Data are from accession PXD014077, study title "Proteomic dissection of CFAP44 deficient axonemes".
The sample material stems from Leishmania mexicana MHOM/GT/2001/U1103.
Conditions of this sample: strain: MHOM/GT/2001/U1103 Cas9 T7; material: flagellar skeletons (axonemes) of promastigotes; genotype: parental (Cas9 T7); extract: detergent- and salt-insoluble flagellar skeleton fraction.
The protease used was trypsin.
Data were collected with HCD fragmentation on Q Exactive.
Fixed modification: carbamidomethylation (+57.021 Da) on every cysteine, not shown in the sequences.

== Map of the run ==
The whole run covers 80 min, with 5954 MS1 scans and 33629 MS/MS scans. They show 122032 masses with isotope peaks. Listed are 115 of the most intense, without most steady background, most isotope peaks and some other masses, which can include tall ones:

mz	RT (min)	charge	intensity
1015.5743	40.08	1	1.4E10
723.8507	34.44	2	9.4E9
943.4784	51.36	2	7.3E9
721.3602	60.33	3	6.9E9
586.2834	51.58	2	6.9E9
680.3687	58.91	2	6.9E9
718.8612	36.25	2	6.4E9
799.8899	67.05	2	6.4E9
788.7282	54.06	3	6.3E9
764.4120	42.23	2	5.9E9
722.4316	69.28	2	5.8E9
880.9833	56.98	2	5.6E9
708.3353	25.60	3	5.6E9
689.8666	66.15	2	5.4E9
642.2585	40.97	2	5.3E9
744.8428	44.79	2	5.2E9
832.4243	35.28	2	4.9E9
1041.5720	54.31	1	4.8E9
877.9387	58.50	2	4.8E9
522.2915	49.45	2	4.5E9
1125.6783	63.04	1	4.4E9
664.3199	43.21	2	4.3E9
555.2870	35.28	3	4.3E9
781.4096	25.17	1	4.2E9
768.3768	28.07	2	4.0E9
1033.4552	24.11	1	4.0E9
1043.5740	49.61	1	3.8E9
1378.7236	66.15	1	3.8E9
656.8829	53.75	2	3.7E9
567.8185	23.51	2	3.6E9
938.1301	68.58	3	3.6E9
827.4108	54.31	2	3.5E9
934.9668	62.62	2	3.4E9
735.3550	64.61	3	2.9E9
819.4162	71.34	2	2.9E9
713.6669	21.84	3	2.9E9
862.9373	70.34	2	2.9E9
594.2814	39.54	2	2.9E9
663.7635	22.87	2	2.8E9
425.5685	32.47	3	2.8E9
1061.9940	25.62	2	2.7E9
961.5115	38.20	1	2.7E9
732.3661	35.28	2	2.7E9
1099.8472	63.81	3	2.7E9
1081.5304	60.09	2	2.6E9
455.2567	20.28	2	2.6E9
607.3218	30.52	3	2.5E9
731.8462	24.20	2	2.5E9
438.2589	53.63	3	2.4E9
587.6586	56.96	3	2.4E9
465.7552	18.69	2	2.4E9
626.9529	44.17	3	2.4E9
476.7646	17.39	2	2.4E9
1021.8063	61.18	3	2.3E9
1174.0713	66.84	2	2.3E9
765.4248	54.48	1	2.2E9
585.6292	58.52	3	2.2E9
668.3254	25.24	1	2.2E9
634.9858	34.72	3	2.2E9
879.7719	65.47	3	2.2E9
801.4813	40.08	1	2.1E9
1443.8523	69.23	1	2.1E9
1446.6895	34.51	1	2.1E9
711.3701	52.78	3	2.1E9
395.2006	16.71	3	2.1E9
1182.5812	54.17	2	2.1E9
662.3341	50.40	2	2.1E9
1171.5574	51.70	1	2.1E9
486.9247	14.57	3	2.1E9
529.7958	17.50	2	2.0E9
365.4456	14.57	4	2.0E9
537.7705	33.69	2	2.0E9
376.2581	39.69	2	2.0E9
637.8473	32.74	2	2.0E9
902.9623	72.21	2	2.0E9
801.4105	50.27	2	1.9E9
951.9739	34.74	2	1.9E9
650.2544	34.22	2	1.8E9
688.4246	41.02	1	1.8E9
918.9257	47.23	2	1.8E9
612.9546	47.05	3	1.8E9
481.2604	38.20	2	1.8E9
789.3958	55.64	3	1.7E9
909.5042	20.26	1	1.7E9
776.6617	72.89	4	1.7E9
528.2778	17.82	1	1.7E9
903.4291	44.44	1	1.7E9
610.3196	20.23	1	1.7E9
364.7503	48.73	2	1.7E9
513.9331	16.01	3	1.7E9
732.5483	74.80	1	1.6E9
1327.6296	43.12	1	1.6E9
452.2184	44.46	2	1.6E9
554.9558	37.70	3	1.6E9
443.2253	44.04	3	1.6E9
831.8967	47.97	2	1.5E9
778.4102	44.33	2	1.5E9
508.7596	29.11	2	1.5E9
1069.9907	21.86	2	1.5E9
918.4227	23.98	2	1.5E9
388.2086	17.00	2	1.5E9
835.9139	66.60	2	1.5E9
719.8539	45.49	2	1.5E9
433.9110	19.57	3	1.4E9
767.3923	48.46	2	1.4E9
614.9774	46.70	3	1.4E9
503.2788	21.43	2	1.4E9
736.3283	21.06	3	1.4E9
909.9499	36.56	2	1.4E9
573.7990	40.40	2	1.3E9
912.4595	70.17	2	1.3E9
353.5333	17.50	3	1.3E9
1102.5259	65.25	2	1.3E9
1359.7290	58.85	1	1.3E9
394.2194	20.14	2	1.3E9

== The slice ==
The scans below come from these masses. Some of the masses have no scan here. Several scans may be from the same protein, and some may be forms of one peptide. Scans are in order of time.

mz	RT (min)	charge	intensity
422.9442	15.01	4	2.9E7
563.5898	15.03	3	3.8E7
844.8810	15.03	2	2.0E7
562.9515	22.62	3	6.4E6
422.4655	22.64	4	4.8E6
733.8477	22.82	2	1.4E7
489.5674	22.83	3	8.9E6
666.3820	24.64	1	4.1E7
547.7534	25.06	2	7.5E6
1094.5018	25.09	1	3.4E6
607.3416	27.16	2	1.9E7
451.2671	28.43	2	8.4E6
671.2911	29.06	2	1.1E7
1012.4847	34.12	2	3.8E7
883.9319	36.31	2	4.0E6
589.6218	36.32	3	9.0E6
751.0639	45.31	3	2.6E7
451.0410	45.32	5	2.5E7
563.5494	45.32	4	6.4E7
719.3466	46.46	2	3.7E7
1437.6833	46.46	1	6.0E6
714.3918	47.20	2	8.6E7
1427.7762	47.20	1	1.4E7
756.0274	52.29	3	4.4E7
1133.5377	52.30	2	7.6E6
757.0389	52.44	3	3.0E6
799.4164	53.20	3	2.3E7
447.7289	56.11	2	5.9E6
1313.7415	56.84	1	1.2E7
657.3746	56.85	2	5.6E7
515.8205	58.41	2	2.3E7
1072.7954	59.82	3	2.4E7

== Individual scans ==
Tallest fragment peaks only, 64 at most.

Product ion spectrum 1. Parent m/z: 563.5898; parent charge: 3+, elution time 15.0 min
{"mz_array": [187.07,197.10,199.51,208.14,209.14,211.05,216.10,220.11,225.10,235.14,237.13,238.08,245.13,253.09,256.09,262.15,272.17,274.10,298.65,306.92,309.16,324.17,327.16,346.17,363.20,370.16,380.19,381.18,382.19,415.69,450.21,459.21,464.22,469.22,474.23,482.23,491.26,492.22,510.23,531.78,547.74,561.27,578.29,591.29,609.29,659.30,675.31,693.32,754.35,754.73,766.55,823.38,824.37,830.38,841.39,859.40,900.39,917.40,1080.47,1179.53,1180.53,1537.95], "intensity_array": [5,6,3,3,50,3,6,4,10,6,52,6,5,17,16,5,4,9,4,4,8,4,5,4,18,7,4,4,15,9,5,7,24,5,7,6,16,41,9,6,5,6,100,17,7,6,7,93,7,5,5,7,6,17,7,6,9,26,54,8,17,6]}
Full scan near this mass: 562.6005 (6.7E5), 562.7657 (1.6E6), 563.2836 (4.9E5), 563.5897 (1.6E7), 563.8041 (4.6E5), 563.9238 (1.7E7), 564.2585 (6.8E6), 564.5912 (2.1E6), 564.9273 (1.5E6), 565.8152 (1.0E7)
Ranking:
1. EGSVHVYSHDSQTSR, probability 90%
Source protein: Cilia- and flagella-associated protein 43 (LMXM_30_3150, E9B2B6)
Assigned peaks: 187.07 b2 | 197.10 internal SH-CO | 209.14 internal VH-CO | 216.10 internal SQ | 225.10 internal SH | 237.13 internal VH | 245.13 y2-NH3 | 253.09 internal HD | 256.09 b3-H2O | 262.15 y2 | 274.10 b3 | 324.17 internal SVH | 346.17 y3-NH3 | 363.20 y3 | 415.69 y7^2 | 450.21 y8-H2O^2 | 459.21 y8^2 | 474.23 y4-NH3 | 491.26 y4 | 492.22 b5-H2O | 510.23 b5 | 578.29 y5 | 591.29 b6-H2O | 609.29 b6 | 693.32 y6 | 754.35 b7-H2O | 830.38 y7 | 841.39 b8-H2O | 859.40 b8 | 900.39 y8-NH3 | 917.40 y8 | 1080.47 y9 | 1179.53 y10

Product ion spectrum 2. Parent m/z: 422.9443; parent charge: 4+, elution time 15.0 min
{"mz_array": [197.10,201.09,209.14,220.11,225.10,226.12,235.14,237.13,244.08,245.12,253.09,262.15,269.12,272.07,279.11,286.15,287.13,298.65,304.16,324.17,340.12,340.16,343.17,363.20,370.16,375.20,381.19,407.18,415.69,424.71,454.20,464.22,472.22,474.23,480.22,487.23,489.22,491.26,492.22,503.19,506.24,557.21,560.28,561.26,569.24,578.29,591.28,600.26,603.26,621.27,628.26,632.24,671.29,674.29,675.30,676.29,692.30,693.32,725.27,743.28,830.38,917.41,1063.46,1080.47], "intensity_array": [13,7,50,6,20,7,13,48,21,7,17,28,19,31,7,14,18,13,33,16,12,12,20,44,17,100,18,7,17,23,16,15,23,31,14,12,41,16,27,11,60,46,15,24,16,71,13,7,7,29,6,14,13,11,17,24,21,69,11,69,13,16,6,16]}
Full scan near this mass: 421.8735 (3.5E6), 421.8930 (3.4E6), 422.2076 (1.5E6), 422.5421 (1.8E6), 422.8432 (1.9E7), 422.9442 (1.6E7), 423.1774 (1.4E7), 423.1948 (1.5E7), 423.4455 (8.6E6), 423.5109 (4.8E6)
Same neutral mass as scan 1, at another charge and at about the same time. Shared peaks include that scan's y3, y4, y5, y6, y7, y7^2, y8 and y9.
Ranking:
1. EGSVHVYSHDSQTSR, probability 99%
Source protein: Cilia- and flagella-associated protein 43 (LMXM_30_3150, E9B2B6)
Assigned peaks: 245.12 y2-NH3 | 262.15 y2 | 324.17 internal SVH | 340.12 internal SHD | 363.20 y3 | 381.19 internal GSVH | 407.18 y7-NH3^2 | 415.69 y7^2 | 474.23 y4-NH3 | 487.23 internal HVYS | 491.26 y4 | 492.22 b5-H2O | 503.19 internal YSHD | 560.28 y5-H2O | 561.26 y5-NH3 | 578.29 y5 | 676.29 y6-NH3 | 693.32 y6 | 830.38 y7 | 917.41 y8 | 1080.47 y9
Probably mixed in: ECERADMAER, 3+, precursor 422.84. Ions: 304.16 y2 | 375.20 y3 | 506.24 y4 | 621.27 y5 | 692.30 y6

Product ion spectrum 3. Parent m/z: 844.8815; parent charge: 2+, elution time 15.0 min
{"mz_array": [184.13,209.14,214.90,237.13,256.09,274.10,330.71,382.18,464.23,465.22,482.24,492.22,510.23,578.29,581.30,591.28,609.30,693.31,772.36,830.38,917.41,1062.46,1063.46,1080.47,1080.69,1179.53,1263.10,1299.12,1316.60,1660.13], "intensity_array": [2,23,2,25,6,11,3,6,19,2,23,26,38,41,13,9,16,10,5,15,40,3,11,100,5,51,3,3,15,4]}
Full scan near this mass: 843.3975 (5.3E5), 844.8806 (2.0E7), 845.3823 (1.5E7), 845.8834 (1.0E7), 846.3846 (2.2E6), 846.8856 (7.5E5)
The same neutral mass as scan 2, at another charge and at about the same time. Recurring here: scan 2's y5, y6, y7, y8 and y9.
Ranking:
1. EGSVHVYSHDSQTSR, probability 99%
Source protein: Cilia- and flagella-associated protein 43 (LMXM_30_3150, E9B2B6)
Assigned peaks: 209.14 internal VH-CO | 237.13 internal VH | 256.09 b3-H2O | 274.10 b3 | 482.24 a5 | 492.22 b5-H2O | 510.23 b5 | 578.29 y5 | 581.30 a6 | 591.28 b6-H2O | 609.30 b6 | 693.31 y6 | 772.36 b7 | 830.38 y7 | 917.41 y8 | 1062.46 y9-H2O | 1063.46 y9-NH3 | 1080.47 y9 | 1179.53 y10 | 1316.60 y11

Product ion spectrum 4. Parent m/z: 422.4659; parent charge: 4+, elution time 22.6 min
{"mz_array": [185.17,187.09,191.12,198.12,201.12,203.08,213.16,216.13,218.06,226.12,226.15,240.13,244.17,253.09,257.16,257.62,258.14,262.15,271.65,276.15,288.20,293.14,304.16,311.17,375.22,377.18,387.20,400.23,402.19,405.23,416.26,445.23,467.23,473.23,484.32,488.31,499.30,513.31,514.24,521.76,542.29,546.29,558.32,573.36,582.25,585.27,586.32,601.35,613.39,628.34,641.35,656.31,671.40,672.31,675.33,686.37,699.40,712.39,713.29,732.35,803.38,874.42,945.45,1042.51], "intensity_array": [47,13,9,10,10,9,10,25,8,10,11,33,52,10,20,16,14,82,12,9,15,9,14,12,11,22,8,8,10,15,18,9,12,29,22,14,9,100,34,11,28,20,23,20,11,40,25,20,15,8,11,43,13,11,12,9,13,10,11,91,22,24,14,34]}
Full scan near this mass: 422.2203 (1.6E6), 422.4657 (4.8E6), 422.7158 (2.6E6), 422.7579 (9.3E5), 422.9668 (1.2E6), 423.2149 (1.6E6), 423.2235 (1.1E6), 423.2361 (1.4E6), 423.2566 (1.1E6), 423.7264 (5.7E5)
Ranking:
1. VIGCSKPAAFAAHDSR, probability 99%
Source protein: Cilia- and flagella-associated protein 43 (LMXM_30_3150, E9B2B6)
Assigned peaks: 185.17 a2 | 213.16 b2 | 240.13 internal PAA | 257.62 y4^2 | 262.15 y2 | 293.14 y5^2 | 377.18 y3 | 387.20 internal PAAF | 402.19 y7^2 | 473.23 y9^2 | 514.24 y4 | 521.76 y10^2 | 585.27 y5 | 656.31 y6 | 803.38 y7 | 874.42 y8 | 945.45 y9 | 1042.51 y10

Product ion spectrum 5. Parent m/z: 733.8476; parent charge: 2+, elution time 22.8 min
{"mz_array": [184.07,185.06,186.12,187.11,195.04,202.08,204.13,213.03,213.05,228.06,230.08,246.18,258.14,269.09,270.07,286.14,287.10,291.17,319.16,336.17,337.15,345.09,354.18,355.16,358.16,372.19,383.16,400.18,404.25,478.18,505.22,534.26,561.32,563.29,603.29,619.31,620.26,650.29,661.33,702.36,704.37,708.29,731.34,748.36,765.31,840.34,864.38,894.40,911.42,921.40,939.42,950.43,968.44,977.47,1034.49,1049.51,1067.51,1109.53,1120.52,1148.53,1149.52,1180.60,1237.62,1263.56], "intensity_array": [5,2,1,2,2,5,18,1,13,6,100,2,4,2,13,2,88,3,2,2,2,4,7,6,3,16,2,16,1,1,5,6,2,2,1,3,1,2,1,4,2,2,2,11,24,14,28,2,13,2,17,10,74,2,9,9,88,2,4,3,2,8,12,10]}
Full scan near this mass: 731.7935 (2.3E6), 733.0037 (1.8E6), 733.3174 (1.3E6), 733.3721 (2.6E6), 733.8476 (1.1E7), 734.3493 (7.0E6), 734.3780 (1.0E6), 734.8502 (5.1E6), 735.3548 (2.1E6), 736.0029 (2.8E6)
Ranking:
1. NDGIVGYSRGEDGK, probability 99%
Source protein: Cilia- and flagella-associated protein 43 (LMXM_30_3150, E9B2B6)
Assigned peaks: 186.12 y2-H2O | 187.11 y2-NH3 | 202.08 a2 | 204.13 y2 | 213.05 b2-NH3 | 230.08 b2 | 269.09 b3-H2O | 270.07 b3-NH3 | 286.14 internal DGI | 287.10 b3 | 319.16 y3 | 372.19 a4 | 383.16 b4-NH3 | 400.18 b4 | 505.22 y5 | 534.26 y10^2 | 619.31 y12^2 | 661.33 y6 | 748.36 y7 | 894.40 y8-NH3 | 911.42 y8 | 950.43 y9-H2O | 968.44 y9 | 1049.51 y10-H2O | 1067.51 y10 | 1148.53 b11 | 1180.60 y11 | 1237.62 y12 | 1263.56 b12

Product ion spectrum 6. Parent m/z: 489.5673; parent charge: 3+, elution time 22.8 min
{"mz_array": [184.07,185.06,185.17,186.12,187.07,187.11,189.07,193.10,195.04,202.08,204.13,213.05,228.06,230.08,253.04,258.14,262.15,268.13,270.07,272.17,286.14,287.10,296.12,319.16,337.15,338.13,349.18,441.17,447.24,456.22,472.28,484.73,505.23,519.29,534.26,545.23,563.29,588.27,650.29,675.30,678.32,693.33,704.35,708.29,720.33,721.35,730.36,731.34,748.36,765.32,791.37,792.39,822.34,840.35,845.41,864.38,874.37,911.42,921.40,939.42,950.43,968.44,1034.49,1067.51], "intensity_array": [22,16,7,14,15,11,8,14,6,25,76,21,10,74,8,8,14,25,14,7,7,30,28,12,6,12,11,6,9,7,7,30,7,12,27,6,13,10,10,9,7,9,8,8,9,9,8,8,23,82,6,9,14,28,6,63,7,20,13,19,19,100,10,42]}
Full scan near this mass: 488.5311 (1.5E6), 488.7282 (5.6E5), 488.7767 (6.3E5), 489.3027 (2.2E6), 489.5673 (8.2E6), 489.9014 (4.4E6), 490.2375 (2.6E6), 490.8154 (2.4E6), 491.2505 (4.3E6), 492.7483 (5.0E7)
Same neutral mass as scan 5, in a different charge state and at about the same time. The peaks in common include that scan's y2, y3, y5, y7, y8, y9, y10 and y10^2.
Ranking:
1. NDGIVGYSRGEDGK, probability 99%
Source protein: Cilia- and flagella-associated protein 43 (LMXM_30_3150, E9B2B6)
Assigned peaks: 186.12 y2-H2O | 187.07 internal GE | 187.11 y2-NH3 | 202.08 a2 | 204.13 y2 | 213.05 b2-NH3 | 230.08 b2 | 270.07 b3-NH3 | 286.14 internal DGI | 287.10 b3 | 319.16 y3 | 456.22 y8^2 | 484.73 y9^2 | 505.23 y5 | 534.26 y10^2 | 748.36 y7 | 911.42 y8 | 950.43 y9-H2O | 968.44 y9 | 1067.51 y10

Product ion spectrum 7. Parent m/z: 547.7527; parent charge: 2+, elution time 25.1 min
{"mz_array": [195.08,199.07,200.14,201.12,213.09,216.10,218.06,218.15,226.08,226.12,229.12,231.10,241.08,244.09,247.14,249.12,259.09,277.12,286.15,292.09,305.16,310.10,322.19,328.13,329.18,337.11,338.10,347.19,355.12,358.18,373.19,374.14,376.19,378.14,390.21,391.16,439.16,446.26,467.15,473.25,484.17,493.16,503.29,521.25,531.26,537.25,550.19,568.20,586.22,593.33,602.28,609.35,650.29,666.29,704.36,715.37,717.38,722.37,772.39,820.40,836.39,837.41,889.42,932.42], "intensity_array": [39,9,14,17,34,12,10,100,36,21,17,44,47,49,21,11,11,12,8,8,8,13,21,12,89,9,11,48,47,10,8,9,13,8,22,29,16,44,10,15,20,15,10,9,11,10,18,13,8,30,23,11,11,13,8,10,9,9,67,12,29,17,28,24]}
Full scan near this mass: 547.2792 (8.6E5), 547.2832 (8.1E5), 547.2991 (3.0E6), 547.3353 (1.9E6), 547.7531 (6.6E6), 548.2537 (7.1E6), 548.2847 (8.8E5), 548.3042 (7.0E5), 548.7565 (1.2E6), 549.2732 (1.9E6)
Ranking:
1. EENEFVEAK, probability 99%
Source protein: Cilia- and flagella-associated protein 43 (LMXM_30_3150, E9B2B6)
Assigned peaks: 200.14 y2-H2O | 201.12 y2-NH3 | 218.15 y2 | 231.10 a2 | 241.08 b2-H2O | 259.09 b2 | 329.18 y3-H2O | 347.19 y3 | 355.12 b3-H2O | 358.18 internal EFV-H2O | 376.19 internal EFV | 391.16 internal NEF | 446.26 y4 | 484.17 b4-H2O | 593.33 y5 | 704.36 y6-H2O | 722.37 y6

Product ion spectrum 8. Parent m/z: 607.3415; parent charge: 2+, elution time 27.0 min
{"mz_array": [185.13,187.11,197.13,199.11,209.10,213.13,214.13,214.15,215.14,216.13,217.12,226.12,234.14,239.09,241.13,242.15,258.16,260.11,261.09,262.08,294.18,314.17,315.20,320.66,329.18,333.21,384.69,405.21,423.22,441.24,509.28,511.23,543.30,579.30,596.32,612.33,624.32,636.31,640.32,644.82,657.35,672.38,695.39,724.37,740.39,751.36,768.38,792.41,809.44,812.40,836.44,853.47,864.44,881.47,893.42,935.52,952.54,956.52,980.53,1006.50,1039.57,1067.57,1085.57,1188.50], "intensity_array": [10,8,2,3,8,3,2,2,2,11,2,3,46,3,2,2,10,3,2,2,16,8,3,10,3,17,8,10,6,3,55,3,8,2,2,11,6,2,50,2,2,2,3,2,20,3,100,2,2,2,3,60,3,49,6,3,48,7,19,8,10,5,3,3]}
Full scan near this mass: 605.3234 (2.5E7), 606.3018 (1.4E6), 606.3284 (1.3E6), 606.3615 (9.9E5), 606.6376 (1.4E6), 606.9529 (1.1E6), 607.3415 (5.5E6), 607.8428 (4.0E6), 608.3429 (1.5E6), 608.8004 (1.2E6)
Ranking:
1. RTPPGMQIVSK, probability 99%
Source protein: Cilia- and flagella-associated protein 43 (LMXM_30_3150, E9B2B6)
Assigned peaks: 187.11 internal VS | 199.11 internal TP | 214.15 internal QI-CO | 216.13 y2-H2O | 217.12 y2-NH3 | 234.14 y2 | 241.13 b2-NH3 | 242.15 internal QI | 258.16 b2 | 260.11 internal MQ | 315.20 y3-H2O | 320.66 b6^2 | 333.21 y3 | 384.69 b7^2 | 441.24 b8^2 | 509.28 b5 | 511.23 internal PPGMQ | 612.33 a6 | 624.32 internal PPGMQI | 640.32 b6 | 740.39 a7 | 768.38 b7 | 853.47 a8 | 864.44 b8-NH3 | 881.47 b8 | 952.54 a9 | 956.52 y9 | 980.53 b9 | 1039.57 a10 | 1067.57 b10

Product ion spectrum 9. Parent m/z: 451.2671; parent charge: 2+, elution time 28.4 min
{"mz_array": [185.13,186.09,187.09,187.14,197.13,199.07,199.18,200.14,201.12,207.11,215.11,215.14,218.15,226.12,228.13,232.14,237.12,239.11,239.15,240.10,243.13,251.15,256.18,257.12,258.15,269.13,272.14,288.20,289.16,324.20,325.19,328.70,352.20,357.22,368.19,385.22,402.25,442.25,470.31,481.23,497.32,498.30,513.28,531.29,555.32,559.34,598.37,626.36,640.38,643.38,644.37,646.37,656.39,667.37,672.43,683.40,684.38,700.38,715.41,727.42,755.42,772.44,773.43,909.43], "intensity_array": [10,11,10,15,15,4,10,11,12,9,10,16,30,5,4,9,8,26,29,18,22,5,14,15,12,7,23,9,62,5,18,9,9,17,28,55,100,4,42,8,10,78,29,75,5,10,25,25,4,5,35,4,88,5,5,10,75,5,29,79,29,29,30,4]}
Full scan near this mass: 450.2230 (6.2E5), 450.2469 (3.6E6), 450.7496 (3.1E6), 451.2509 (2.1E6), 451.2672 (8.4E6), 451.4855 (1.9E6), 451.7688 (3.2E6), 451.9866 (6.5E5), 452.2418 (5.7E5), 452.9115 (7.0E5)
Ranking:
1. VRELWAK, probability 98%
Source protein: Cilia- and flagella-associated protein 43 (LMXM_30_3150, E9B2B6)
Assigned peaks: 200.14 y2-H2O | 201.12 y2-NH3 | 218.15 y2 | 239.15 b2-NH3 | 256.18 b2 | 357.22 a3 | 368.19 b3-NH3 | 385.22 b3 | 470.31 a4 | 498.30 b4 | 656.39 a5 | 667.37 b5-NH3 | 684.38 b5 | 727.42 a6 | 755.42 b6
Probably mixed in: QGALEIGGR, 2+, precursor 450.75. Ions: 186.09 b2 | 232.14 y2 | 257.12 b3 | 289.16 y3 | 402.25 y4 | 531.29 y5 | 644.37 y6 | 715.41 y7 | 772.44 y8

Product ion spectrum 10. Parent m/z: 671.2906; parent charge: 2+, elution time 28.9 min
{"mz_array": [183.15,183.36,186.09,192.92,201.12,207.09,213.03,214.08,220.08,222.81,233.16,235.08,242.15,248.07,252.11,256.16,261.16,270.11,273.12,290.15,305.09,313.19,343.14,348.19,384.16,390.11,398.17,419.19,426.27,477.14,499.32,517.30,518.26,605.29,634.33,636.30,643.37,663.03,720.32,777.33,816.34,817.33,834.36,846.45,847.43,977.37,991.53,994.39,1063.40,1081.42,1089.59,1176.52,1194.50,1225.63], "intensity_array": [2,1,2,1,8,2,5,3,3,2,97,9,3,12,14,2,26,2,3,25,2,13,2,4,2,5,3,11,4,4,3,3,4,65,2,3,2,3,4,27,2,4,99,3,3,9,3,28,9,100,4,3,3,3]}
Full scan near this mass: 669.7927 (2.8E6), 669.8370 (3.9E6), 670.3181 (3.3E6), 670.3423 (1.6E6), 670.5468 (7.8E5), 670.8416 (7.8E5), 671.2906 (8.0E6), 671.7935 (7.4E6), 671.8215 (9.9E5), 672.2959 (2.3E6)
Ranking:
1. FLSCGGDSVEDR, probability 99%
Source protein: Cilia- and flagella-associated protein 43 (LMXM_30_3150, E9B2B6)
Assigned peaks: 201.12 internal LS | 220.08 internal SC-CO | 233.16 a2 | 248.07 internal SC | 261.16 b2 | 273.12 y2-NH3 | 290.15 y2 | 305.09 internal SCG | 348.19 b3 | 390.11 internal CGGD | 419.19 y3 | 518.26 y4 | 605.29 y5 | 720.32 y6 | 777.33 y7 | 816.34 y8-H2O | 817.33 y8-NH3 | 834.36 y8 | 977.37 y9-NH3 | 994.39 y9 | 1063.40 y10-H2O | 1081.42 y10 | 1194.50 y11

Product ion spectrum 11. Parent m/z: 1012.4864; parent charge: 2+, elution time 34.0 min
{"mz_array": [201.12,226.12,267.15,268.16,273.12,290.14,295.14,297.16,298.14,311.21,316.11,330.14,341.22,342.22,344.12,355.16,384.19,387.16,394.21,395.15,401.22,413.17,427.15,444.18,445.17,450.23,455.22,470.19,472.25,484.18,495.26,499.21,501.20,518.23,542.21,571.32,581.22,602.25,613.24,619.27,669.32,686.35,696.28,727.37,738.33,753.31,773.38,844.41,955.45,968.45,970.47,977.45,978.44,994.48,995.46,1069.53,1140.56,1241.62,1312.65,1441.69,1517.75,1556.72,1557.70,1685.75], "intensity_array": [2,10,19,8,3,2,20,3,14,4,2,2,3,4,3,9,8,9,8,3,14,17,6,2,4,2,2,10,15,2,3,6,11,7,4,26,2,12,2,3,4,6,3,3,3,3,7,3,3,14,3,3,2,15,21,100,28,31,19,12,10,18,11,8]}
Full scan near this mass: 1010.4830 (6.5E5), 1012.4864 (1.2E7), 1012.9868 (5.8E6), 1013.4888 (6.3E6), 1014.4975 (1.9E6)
Ranking:
1. LGPAEDEATAPQASDVAPER, probability 99%
Source protein: Cilia- and flagella-associated protein 43 (LMXM_30_3150, E9B2B6)
Assigned peaks: 226.12 internal PQ | 268.16 b3 | 297.16 internal APQ | 298.14 internal PAE | 316.11 internal AED | 355.16 internal GPAE | 384.19 y3-NH3 | 401.22 y3 | 413.17 internal PAED | 450.23 b5-H2O | 455.22 y4-NH3 | 472.25 y4 | 499.21 internal PQASD | 542.21 internal PAEDE | 571.32 y5 | 613.24 internal PAEDEA | 669.32 y6-NH3 | 686.35 y6 | 773.38 y7 | 844.41 y8 | 1069.53 y10 | 1140.56 y11 | 1241.62 y12 | 1312.65 y13 | 1441.69 y14 | 1556.72 y15 | 1685.75 y16

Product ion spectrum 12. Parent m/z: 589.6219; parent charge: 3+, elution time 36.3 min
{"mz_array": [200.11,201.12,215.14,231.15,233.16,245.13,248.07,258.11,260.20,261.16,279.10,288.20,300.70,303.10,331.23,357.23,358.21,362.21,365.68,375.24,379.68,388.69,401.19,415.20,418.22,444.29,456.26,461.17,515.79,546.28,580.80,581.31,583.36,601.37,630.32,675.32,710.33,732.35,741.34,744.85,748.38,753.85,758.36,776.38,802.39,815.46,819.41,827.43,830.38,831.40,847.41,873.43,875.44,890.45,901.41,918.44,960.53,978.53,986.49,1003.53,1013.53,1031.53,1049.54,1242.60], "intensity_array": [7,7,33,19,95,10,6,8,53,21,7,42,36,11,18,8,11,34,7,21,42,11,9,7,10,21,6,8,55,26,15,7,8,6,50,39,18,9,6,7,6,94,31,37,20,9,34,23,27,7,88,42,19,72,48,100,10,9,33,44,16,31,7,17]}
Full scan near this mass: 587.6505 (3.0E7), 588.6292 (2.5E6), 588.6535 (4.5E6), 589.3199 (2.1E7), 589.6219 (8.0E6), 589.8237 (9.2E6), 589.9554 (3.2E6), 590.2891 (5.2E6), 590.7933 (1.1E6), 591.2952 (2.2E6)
Ranking:
1. FLSCGGDSVEDRGIVR, probability 90%
Source protein: Cilia- and flagella-associated protein 43 (LMXM_30_3150, E9B2B6)
Assigned peaks: 233.16 a2 | 261.16 b2 | 300.70 y5^2 | 358.21 y6^2 | 444.29 y4 | 515.79 y9^2 | 583.36 y5-NH3 | 630.32 y12^2 | 710.33 y13^2 | 744.85 y14-H2O^2 | 753.85 y14^2 | 827.43 y7-NH3 | 1013.53 y9-NH3 | 1242.60 y12-NH3

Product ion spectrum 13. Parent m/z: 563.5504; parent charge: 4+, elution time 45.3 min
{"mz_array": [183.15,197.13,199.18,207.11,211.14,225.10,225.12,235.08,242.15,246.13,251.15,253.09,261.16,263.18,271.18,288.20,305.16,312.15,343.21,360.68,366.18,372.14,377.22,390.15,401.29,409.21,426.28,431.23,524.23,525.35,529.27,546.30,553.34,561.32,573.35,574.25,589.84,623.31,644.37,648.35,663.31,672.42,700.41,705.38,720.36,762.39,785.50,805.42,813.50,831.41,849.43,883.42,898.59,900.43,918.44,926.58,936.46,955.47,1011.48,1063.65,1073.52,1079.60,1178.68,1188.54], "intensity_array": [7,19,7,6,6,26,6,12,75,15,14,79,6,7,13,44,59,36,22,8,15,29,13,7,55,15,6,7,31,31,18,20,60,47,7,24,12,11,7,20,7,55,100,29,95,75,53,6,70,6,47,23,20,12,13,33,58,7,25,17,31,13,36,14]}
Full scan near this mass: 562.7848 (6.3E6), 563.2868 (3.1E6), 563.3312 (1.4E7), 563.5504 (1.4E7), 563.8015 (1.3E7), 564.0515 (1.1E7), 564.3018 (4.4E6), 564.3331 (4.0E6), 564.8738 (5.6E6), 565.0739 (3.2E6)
Ranking:
1. VSRPLFLIHDHSSGGSCLLR, probability 99%
Source protein: Cilia- and flagella-associated protein 43 (LMXM_30_3150, E9B2B6)
Assigned peaks: 183.15 internal PL-CO | 211.14 internal PL | 225.10 internal HS | 251.15 internal IH | 253.09 internal HD | 261.16 internal LF | 271.18 y2-NH3 | 288.20 y2 | 343.21 b3 | 366.18 internal IHD | 390.15 internal HDH | 401.29 y3 | 525.35 a5 | 553.34 b5 | 561.32 y4 | 589.84 b10^2 | 648.35 y5 | 663.31 y12^2 | 672.42 a6 | 700.41 b6 | 705.38 y6 | 762.39 y7 | 785.50 a7 | 813.50 b7 | 831.41 y8-H2O | 849.43 y8 | 898.59 a8 | 918.44 y9-H2O | 926.58 b8 | 936.46 y9 | 1063.65 b9 | 1073.52 y10 | 1178.68 b10 | 1188.54 y11
Probably mixed in: IGAYPVDFDK, 2+, precursor 562.79. Ions: 242.15 b3 | 409.21 y3 | 524.23 y4 | 623.31 y5 | 720.36 y6 | 883.42 y7 | 1011.48 y9

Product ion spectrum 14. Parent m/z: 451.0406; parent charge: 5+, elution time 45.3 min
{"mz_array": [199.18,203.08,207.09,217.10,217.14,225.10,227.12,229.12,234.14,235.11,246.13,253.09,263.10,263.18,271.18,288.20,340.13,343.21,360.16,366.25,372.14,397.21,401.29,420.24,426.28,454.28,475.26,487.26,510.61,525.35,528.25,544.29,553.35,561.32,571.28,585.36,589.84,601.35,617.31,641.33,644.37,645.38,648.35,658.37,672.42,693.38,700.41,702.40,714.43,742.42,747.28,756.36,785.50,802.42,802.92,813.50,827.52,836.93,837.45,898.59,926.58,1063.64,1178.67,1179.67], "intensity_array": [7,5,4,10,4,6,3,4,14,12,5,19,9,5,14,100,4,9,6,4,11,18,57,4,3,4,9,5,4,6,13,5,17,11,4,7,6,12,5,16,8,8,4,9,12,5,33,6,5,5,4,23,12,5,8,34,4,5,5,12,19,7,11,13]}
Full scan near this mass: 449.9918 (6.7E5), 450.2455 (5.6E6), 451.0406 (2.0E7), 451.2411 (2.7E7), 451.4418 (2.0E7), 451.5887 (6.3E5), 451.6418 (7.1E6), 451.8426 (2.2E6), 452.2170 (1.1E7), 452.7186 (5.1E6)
Same neutral mass as scan 13, in a different charge state and at about the same time. Shared peaks include that scan's b8, b9, b10, b10^2, y2, y3, y4 and y5.
Ranking:
1. VSRPLFLIHDHSSGGSCLLR, probability 99%
Source protein: Cilia- and flagella-associated protein 43 (LMXM_30_3150, E9B2B6)
Assigned peaks: 207.09 internal HS-H2O | 225.10 internal HS | 253.09 internal HD | 271.18 y2-NH3 | 288.20 y2 | 340.13 internal DHS | 343.21 b3 | 401.29 y3 | 454.28 internal SRPL | 525.35 a5 | 528.25 y10-H2O^2 | 544.29 y4-NH3 | 553.35 b5 | 561.32 y4 | 589.84 b10^2 | 648.35 y5 | 658.37 b11^2 | 672.42 a6 | 693.38 b12-NH3^2 | 700.41 b6 | 785.50 a7 | 802.42 b15^2 | 802.92 b15^2 isotope | 813.50 b7 | 836.93 b16-H2O^2 | 898.59 a8 | 926.58 b8 | 1063.64 b9 | 1178.67 b10 | 1179.67 b10 isotope

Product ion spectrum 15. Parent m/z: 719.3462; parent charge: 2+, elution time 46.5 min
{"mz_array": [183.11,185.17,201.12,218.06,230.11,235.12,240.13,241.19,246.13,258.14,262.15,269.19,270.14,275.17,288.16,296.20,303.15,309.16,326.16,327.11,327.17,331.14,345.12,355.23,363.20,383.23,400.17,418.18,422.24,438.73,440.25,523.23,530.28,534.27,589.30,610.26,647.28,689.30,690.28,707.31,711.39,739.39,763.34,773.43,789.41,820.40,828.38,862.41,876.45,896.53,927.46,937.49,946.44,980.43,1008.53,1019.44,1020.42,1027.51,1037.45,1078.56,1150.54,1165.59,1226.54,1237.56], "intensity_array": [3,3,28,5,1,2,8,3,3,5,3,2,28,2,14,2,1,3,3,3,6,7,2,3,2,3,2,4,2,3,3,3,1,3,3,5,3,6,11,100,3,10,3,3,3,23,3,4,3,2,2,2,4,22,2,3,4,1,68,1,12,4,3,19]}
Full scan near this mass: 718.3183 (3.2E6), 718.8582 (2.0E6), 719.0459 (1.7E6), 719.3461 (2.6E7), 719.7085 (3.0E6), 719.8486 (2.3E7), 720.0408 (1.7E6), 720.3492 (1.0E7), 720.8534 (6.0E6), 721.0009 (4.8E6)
Ranking:
1. SLSLGCLPSCTSR, probability 99%
Source protein: Cilia- and flagella-associated protein 43 (LMXM_30_3150, E9B2B6)
Assigned peaks: 183.11 b2-H2O | 201.12 b2 | 218.06 internal GC | 240.13 internal SLG-H2O | 258.14 internal SLG | 262.15 y2 | 270.14 b3-H2O | 288.16 b3 | 327.11 internal PSC-H2O | 331.14 internal LGC | 345.12 internal PSC | 363.20 y3 | 383.23 b4-H2O | 418.18 internal SLGC | 440.25 b5-H2O | 523.23 y4 | 610.26 y5 | 689.30 y6-H2O | 690.28 y6-NH3 | 707.31 y6 | 820.40 y7 | 980.43 y8 | 1019.44 y9-H2O | 1020.42 y9-NH3 | 1037.45 y9 | 1150.54 y10 | 1237.56 y11

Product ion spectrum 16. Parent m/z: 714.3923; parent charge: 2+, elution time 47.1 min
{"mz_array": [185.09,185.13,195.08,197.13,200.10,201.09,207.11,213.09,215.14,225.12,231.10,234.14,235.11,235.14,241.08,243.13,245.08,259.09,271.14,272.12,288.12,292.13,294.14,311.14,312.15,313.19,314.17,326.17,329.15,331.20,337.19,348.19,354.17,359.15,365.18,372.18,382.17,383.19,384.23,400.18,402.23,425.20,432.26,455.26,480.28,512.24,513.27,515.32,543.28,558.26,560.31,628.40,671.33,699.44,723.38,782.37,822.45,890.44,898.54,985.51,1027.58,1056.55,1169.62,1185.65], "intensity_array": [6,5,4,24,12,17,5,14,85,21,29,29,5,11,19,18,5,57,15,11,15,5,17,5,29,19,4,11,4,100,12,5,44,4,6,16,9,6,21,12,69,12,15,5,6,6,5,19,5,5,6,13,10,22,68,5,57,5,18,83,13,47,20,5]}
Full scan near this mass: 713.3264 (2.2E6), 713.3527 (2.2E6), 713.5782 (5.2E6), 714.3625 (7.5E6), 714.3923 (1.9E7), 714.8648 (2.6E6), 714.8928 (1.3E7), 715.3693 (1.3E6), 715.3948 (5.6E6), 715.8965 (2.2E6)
Ranking:
1. ELSAEAQALIAPSK, probability 99%
Source protein: Cilia- and flagella-associated protein 43 (LMXM_30_3150, E9B2B6)
Assigned peaks: 215.14 a2 | 225.12 b2-H2O | 234.14 y2 | 243.13 b2 | 271.14 internal AQA | 272.12 internal AEA | 288.12 internal SAE | 311.14 internal EAQ-H2O | 312.15 b3-H2O | 313.19 y3-H2O | 314.17 y3-NH3 | 329.15 internal EAQ | 331.20 y3 | 359.15 internal SAEA | 383.19 b4-H2O | 384.23 y4-H2O | 400.18 internal AEAQ | 402.23 y4 | 512.24 b5-H2O | 515.32 y5 | 628.40 y6 | 699.44 y7 | 782.37 b8-H2O | 898.54 y9 | 1027.58 y10 | 1185.65 y12
Probably mixed in: EELAYVYQGSIR, 2+, precursor 714.36. Ions: 259.09 b2 | 372.18 b3 | 432.26 y4 | 560.31 y5 | 723.38 y6 | 822.45 y7 | 985.51 y8 | 1056.55 y9

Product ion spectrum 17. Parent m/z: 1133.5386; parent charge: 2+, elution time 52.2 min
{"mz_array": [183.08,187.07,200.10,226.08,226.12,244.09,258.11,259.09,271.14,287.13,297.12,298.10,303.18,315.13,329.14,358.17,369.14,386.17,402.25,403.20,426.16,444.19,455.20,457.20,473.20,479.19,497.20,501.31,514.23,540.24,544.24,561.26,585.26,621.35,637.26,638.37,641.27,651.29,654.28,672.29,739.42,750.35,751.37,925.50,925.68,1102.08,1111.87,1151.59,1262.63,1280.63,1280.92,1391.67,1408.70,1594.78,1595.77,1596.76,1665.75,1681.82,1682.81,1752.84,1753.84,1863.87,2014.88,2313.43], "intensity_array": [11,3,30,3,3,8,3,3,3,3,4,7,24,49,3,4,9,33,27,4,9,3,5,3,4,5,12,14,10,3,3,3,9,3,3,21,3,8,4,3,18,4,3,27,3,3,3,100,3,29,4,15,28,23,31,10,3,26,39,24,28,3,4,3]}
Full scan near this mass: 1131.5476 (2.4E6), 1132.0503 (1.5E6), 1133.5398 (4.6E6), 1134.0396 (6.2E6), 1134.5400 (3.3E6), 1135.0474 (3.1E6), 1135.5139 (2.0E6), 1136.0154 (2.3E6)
Ranking:
1. AQDAQASWQEPEWTHVVGAR, probability 99%
Source protein: Cilia- and flagella-associated protein 43 (LMXM_30_3150, E9B2B6)
Assigned peaks: 183.08 b2-NH3 | 187.07 internal DA | 200.10 b2 | 244.09 internal QD | 258.11 internal QE | 271.14 internal AQA | 287.13 a3 | 297.12 b3-H2O | 298.10 b3-NH3 | 303.18 y3 | 315.13 b3 | 358.17 a4 | 369.14 b4-NH3 | 386.17 b4 | 402.25 y4 | 444.19 internal WQE | 497.20 b5-NH3 | 501.31 y5 | 514.23 b5 | 585.26 b6 | 621.35 y6-NH3 | 638.37 y6 | 651.29 internal PEWTH | 654.28 b7-H2O | 672.29 b7 | 739.42 y7 | 750.35 internal PEWTHV | 925.50 y8 | 1151.59 y10 | 1262.63 y11-H2O | 1280.63 y11 | 1391.67 y12-NH3 | 1408.70 y12 | 1594.78 y13 | 1595.77 y13 isotope | 1681.82 y14 | 1682.81 y14 isotope | 1752.84 y15 | 1753.84 y15 isotope | 1863.87 y16-NH3

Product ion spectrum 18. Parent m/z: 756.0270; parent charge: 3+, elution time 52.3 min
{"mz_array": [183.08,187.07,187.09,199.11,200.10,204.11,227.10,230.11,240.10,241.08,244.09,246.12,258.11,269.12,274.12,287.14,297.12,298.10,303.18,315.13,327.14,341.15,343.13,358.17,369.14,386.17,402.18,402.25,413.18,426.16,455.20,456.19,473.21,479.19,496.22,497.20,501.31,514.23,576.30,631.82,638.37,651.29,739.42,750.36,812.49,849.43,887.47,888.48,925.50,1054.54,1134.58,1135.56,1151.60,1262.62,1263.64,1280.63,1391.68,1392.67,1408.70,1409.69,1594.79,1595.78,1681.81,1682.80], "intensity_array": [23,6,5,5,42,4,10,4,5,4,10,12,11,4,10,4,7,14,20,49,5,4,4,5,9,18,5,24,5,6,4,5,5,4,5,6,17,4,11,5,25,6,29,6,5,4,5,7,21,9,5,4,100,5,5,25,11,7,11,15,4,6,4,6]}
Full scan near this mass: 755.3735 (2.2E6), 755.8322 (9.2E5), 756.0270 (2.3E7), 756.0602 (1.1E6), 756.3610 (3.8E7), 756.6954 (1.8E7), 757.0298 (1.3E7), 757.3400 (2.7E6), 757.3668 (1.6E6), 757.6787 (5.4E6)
The same neutral mass as scan 17, at another charge and at about the same time. Recurring here: scan 17's y6, y7, y8, y10, y11, y12, y13 and y14.
Ranking:
1. AQDAQASWQEPEWTHVVGAR, probability 99%
Source protein: Cilia- and flagella-associated protein 43 (LMXM_30_3150, E9B2B6)
Assigned peaks: 183.08 b2-NH3 | 187.07 internal DA | 199.11 internal EP-CO | 200.10 b2 | 227.10 internal EP | 230.11 internal QE-CO | 240.10 internal QE-H2O | 244.09 internal QD | 246.12 internal SW-CO | 258.11 internal QE | 274.12 internal SW | 287.14 a3 | 297.12 b3-H2O | 298.10 b3-NH3 | 303.18 y3 | 315.13 b3 | 358.17 a4 | 369.14 b4-NH3 | 386.17 b4 | 402.18 internal SWQ | 402.25 y4 | 413.18 internal PEW | 496.22 b5-H2O | 497.20 b5-NH3 | 501.31 y5 | 514.23 b5 | 576.30 y10^2 | 631.82 y11-H2O^2 | 638.37 y6 | 651.29 internal PEWTH | 739.42 y7 | 750.36 prec-NH3^3 | 925.50 y8 | 1054.54 y9 | 1151.60 y10 | 1262.62 y11-H2O | 1280.63 y11 | 1408.70 y12 | 1409.69 y12 isotope | 1594.79 y13 | 1595.78 y13 isotope | 1681.81 y14 | 1682.80 y14 isotope

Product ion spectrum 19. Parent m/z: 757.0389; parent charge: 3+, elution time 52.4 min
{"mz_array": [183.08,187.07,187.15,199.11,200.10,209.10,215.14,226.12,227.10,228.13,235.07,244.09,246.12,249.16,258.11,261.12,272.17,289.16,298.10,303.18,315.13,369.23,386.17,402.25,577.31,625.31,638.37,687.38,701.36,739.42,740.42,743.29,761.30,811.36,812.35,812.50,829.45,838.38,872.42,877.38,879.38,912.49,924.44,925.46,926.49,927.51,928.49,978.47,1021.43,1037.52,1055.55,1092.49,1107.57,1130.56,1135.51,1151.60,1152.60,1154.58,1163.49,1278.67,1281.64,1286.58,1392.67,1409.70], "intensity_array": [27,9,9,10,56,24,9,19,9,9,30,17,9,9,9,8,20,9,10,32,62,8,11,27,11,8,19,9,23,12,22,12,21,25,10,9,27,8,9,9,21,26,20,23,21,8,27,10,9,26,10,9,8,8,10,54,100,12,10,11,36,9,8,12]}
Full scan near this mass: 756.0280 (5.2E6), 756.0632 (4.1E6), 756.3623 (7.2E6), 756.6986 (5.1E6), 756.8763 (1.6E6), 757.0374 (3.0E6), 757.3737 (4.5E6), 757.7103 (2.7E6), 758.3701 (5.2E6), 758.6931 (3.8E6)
Ranking:
1. AQDAQASWQEPEWTHVVGAR via the M+3 peak, probability 85%
2. other, probability 15%
Source protein: Cilia- and flagella-associated protein 43 (LMXM_30_3150, E9B2B6)
Assigned peaks: 183.08 b2-NH3 | 200.10 b2 | 228.13 internal VGA | 298.10 b3-NH3 | 303.18 y3 | 315.13 b3 | 386.17 b4 | 402.25 y4 | 638.37 y6 | 739.42 y7 | 740.42 y7 isotope | 1037.52 y9-NH3 | 1151.60 y10 | 1152.60 y10 isotope

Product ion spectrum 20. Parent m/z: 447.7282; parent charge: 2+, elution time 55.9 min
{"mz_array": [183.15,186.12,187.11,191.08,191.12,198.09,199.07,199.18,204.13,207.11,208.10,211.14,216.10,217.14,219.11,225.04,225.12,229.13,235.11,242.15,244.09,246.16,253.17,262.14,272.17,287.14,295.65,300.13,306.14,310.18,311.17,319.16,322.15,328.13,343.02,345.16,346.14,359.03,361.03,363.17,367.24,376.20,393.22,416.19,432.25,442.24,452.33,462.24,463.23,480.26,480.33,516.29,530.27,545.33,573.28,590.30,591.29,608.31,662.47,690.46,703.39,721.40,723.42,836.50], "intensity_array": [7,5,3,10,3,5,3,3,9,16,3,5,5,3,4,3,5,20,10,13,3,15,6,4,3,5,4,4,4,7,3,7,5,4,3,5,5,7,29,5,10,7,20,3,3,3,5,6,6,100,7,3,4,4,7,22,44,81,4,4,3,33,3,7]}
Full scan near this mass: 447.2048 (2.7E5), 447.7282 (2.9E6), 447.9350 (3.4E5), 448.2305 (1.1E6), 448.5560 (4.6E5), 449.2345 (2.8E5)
Ranking:
1. [+42.0106]-MIQSFAR, probability 99%
Source protein: Cilia- and flagella-associated protein 43 (LMXM_30_3150, E9B2B6)
Assigned peaks: 191.12 internal FA-CO | 198.09 internal QS-H2O | 207.11 internal SF-CO | 216.10 internal QS | 219.11 internal FA | 229.13 y2-NH3 | 235.11 internal SF | 242.15 internal IQ | 246.16 y2 | 287.14 b2 | 295.65 y5-H2O^2 | 306.14 internal SFA | 345.16 internal QSF-H2O | 363.17 internal QSF | 376.20 y3-NH3 | 393.22 y3 | 462.24 y4-H2O | 463.23 y4-NH3 | 480.26 y4 | 590.30 y5-H2O | 591.29 y5-NH3 | 608.31 y5 | 703.39 y6-H2O | 721.40 y6

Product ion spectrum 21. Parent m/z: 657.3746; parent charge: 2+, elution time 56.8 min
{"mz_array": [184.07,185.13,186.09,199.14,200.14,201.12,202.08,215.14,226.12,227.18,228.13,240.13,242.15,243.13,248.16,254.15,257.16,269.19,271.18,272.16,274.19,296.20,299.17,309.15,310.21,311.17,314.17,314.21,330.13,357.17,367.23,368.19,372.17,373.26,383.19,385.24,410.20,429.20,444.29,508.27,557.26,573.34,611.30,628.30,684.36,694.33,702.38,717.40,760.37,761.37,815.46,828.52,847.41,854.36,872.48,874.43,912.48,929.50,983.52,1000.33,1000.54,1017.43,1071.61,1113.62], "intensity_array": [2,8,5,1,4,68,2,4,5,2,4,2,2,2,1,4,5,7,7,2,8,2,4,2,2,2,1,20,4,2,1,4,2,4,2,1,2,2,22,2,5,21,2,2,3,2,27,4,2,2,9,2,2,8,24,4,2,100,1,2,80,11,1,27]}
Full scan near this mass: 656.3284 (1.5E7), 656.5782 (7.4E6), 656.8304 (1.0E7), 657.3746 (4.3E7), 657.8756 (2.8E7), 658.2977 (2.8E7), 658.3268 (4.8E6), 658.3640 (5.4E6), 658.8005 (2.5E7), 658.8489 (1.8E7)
Ranking:
1. SLLAGGLEEAVVR, probability 99%
Source protein: Cilia- and flagella-associated protein 43 (LMXM_30_3150, E9B2B6)
Assigned peaks: 185.13 internal LA | 199.14 internal VV | 201.12 b2 | 215.14 internal LE-CO | 227.18 internal LL | 228.13 internal GGL | 242.15 internal LAG | 243.13 internal LE | 257.16 y2-NH3 | 274.19 y2 | 296.20 b3-H2O | 314.21 b3 | 330.13 internal EEA | 367.23 b4-H2O | 373.26 y3 | 385.24 b4 | 429.20 internal GLEE | 444.29 y4 | 573.34 y5 | 684.36 y6-H2O | 702.38 y6 | 815.46 y7 | 872.48 y8 | 912.48 y9-NH3 | 929.50 y9 | 983.52 y10-NH3 | 1000.54 y10 | 1113.62 y11
Probably mixed in: GGALYCGEWFR, 2+, precursor 658.30. Ions: 186.09 b3 | 299.17 b4 | 508.27 y3 | 694.33 y5 | 854.36 y6 | 1017.43 y7

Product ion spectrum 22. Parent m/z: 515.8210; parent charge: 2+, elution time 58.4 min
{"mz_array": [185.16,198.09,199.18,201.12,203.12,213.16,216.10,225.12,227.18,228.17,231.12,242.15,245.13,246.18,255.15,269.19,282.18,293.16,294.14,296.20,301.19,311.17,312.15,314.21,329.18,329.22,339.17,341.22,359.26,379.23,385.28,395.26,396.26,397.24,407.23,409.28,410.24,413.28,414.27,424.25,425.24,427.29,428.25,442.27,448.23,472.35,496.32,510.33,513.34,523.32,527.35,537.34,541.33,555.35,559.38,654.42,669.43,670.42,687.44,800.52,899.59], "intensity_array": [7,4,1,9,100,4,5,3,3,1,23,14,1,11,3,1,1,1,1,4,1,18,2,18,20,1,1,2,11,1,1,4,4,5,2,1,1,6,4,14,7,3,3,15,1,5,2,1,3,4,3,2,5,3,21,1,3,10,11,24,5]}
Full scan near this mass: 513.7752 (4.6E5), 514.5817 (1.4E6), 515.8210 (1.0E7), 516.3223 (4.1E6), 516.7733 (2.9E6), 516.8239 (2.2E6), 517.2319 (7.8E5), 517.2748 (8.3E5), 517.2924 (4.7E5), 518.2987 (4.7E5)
Ranking:
1. MVLQSLLVK, probability 99%
Source protein: Cilia- and flagella-associated protein 43 (LMXM_30_3150, E9B2B6)
Assigned peaks: 185.16 internal VL-CO | 198.09 internal QS-H2O | 199.18 internal LL-CO | 201.12 internal SL | 203.12 a2 | 213.16 internal VL | 216.10 internal QS | 227.18 internal LL | 228.17 y2-H2O | 231.12 b2 | 242.15 internal LQ | 246.18 y2 | 296.20 internal SLL-H2O | 311.17 internal LQS-H2O | 314.21 internal SLL | 329.18 internal LQS | 341.22 internal VLQ | 359.26 y3 | 413.28 internal SLLV | 428.25 internal VLQS | 442.27 internal LQSL | 472.35 y4 | 559.38 y5 | 669.43 y6-H2O | 670.42 y6-NH3 | 687.44 y6 | 800.52 y7 | 899.59 y8

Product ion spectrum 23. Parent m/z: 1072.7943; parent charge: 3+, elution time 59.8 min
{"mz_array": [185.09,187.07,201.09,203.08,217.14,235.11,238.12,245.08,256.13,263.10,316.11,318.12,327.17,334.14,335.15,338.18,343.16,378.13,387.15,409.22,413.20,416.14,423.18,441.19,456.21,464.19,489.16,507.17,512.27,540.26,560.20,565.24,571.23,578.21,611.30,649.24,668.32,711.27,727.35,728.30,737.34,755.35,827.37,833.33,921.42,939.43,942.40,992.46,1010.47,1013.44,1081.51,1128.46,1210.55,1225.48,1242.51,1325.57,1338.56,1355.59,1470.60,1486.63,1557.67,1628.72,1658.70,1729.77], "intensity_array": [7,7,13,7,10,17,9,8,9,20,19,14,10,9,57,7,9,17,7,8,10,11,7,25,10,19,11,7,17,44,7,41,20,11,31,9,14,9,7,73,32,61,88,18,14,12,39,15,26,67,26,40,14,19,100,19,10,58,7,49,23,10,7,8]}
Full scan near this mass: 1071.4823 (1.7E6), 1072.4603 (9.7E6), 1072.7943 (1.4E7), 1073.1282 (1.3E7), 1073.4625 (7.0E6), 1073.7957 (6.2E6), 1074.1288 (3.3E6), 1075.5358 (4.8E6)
Ranking:
1. MATHVAGSPSAAEDFDAAMLNDADVYTECR via the M+1 peak, probability 99%
Source protein: Cilia- and flagella-associated protein 43 (LMXM_30_3150, E9B2B6)
Assigned peaks: 185.09 internal SP | 187.07 internal DA | 201.09 internal AE | 203.08 b2 | 235.11 internal DF-CO | 238.12 internal PSA-H2O | 245.08 internal ED | 256.13 internal PSA | 263.10 internal DF | 316.11 internal AED | 318.12 y2-NH3 | 327.17 internal PSAA | 334.14 internal FDA | 335.15 y2 | 338.18 internal THV | 343.16 internal LND | 378.13 internal DFD | 387.15 internal AAED | 409.22 internal ATHV | 413.20 a4 | 416.14 internal NDAD | 423.18 b4-H2O | 441.19 b4 | 464.19 y3 | 512.27 a5 | 540.26 b5 | 565.24 y4 | 571.23 internal PSAAED | 611.30 b6 | 668.32 b7 | 711.27 y5-NH3 | 727.35 a8 | 728.30 y5 | 737.34 b8-H2O | 755.35 b8 | 827.37 y6 | 921.42 b10-H2O | 939.43 b10 | 942.40 y7 | 992.46 b11-H2O | 1010.47 b11 | 1013.44 y8 | 1081.51 b12 | 1128.46 y9 | 1210.55 b13 | 1225.48 y10-NH3 | 1242.51 y10 | 1325.57 b14 | 1338.56 y25^2 | 1355.59 y11 | 1486.63 y12 | 1557.67 y13 | 1658.70 b17

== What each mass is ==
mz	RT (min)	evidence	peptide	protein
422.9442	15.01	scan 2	EGSVHVYSHDSQTSR	Cilia- and flagella-associated protein 43 (E9B2B6)
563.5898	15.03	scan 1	EGSVHVYSHDSQTSR	Cilia- and flagella-associated protein 43 (E9B2B6)
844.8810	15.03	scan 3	EGSVHVYSHDSQTSR	Cilia- and flagella-associated protein 43 (E9B2B6)
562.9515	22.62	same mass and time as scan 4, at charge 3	VIGCSKPAAFAAHDSR	Cilia- and flagella-associated protein 43 (E9B2B6)
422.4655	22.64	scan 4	VIGCSKPAAFAAHDSR	Cilia- and flagella-associated protein 43 (E9B2B6)
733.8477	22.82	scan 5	NDGIVGYSRGEDGK	Cilia- and flagella-associated protein 43 (E9B2B6)
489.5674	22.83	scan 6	NDGIVGYSRGEDGK	Cilia- and flagella-associated protein 43 (E9B2B6)
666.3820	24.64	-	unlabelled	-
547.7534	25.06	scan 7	EENEFVEAK	Cilia- and flagella-associated protein 43 (E9B2B6)
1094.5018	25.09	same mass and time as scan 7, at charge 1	EENEFVEAK	Cilia- and flagella-associated protein 43 (E9B2B6)
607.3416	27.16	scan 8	RTPPGMQIVSK	Cilia- and flagella-associated protein 43 (E9B2B6)
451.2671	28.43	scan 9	VRELWAK	Cilia- and flagella-associated protein 43 (E9B2B6)
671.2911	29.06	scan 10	FLSCGGDSVEDR	Cilia- and flagella-associated protein 43 (E9B2B6)
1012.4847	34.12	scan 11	LGPAEDEATAPQASDVAPER	Cilia- and flagella-associated protein 43 (E9B2B6)
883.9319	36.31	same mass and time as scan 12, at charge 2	FLSCGGDSVEDRGIVR	Cilia- and flagella-associated protein 43 (E9B2B6)
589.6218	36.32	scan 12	FLSCGGDSVEDRGIVR	Cilia- and flagella-associated protein 43 (E9B2B6)
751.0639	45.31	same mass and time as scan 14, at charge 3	VSRPLFLIHDHSSGGSCLLR	Cilia- and flagella-associated protein 43 (E9B2B6)
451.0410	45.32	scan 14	VSRPLFLIHDHSSGGSCLLR	Cilia- and flagella-associated protein 43 (E9B2B6)
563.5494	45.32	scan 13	VSRPLFLIHDHSSGGSCLLR	Cilia- and flagella-associated protein 43 (E9B2B6)
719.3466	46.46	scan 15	SLSLGCLPSCTSR	Cilia- and flagella-associated protein 43 (E9B2B6)
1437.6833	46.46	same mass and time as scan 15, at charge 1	SLSLGCLPSCTSR	Cilia- and flagella-associated protein 43 (E9B2B6)
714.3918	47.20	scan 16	ELSAEAQALIAPSK	Cilia- and flagella-associated protein 43 (E9B2B6)
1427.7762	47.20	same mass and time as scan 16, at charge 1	ELSAEAQALIAPSK	Cilia- and flagella-associated protein 43 (E9B2B6)
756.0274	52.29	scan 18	AQDAQASWQEPEWTHVVGAR	Cilia- and flagella-associated protein 43 (E9B2B6)
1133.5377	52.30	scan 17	AQDAQASWQEPEWTHVVGAR	Cilia- and flagella-associated protein 43 (E9B2B6)
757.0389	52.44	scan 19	AQDAQASWQEPEWTHVVGAR via the M+3 peak	Cilia- and flagella-associated protein 43 (E9B2B6)
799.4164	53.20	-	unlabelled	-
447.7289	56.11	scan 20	[+42.0106]-MIQSFAR	Cilia- and flagella-associated protein 43 (E9B2B6)
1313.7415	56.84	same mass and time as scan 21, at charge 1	SLLAGGLEEAVVR	Cilia- and flagella-associated protein 43 (E9B2B6)
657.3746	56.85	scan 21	SLLAGGLEEAVVR	Cilia- and flagella-associated protein 43 (E9B2B6)
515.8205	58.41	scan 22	MVLQSLLVK	Cilia- and flagella-associated protein 43 (E9B2B6)
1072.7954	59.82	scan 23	MATHVAGSPSAAEDFDAAMLNDADVYTECR via the M+1 peak	Cilia- and flagella-associated protein 43 (E9B2B6)

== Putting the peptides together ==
- Scans 1, 2, 3, 4, 5, 6, 7, 8, 9, 10, 11, 12, 13, 14, 15, 16, 17, 18, 19, 20, 21, 22 and 23: 17 peptides of Cilia- and flagella-associated protein 43 (LMXM_30_3150, E9B2B6). These scans cover residues 1-23, 148-160, 166-179, 208-222, 264-276, 423-438, 536-555, 636-675, 685-691, 802-851, 921-934 and 1001-1009 of its 1469 residues.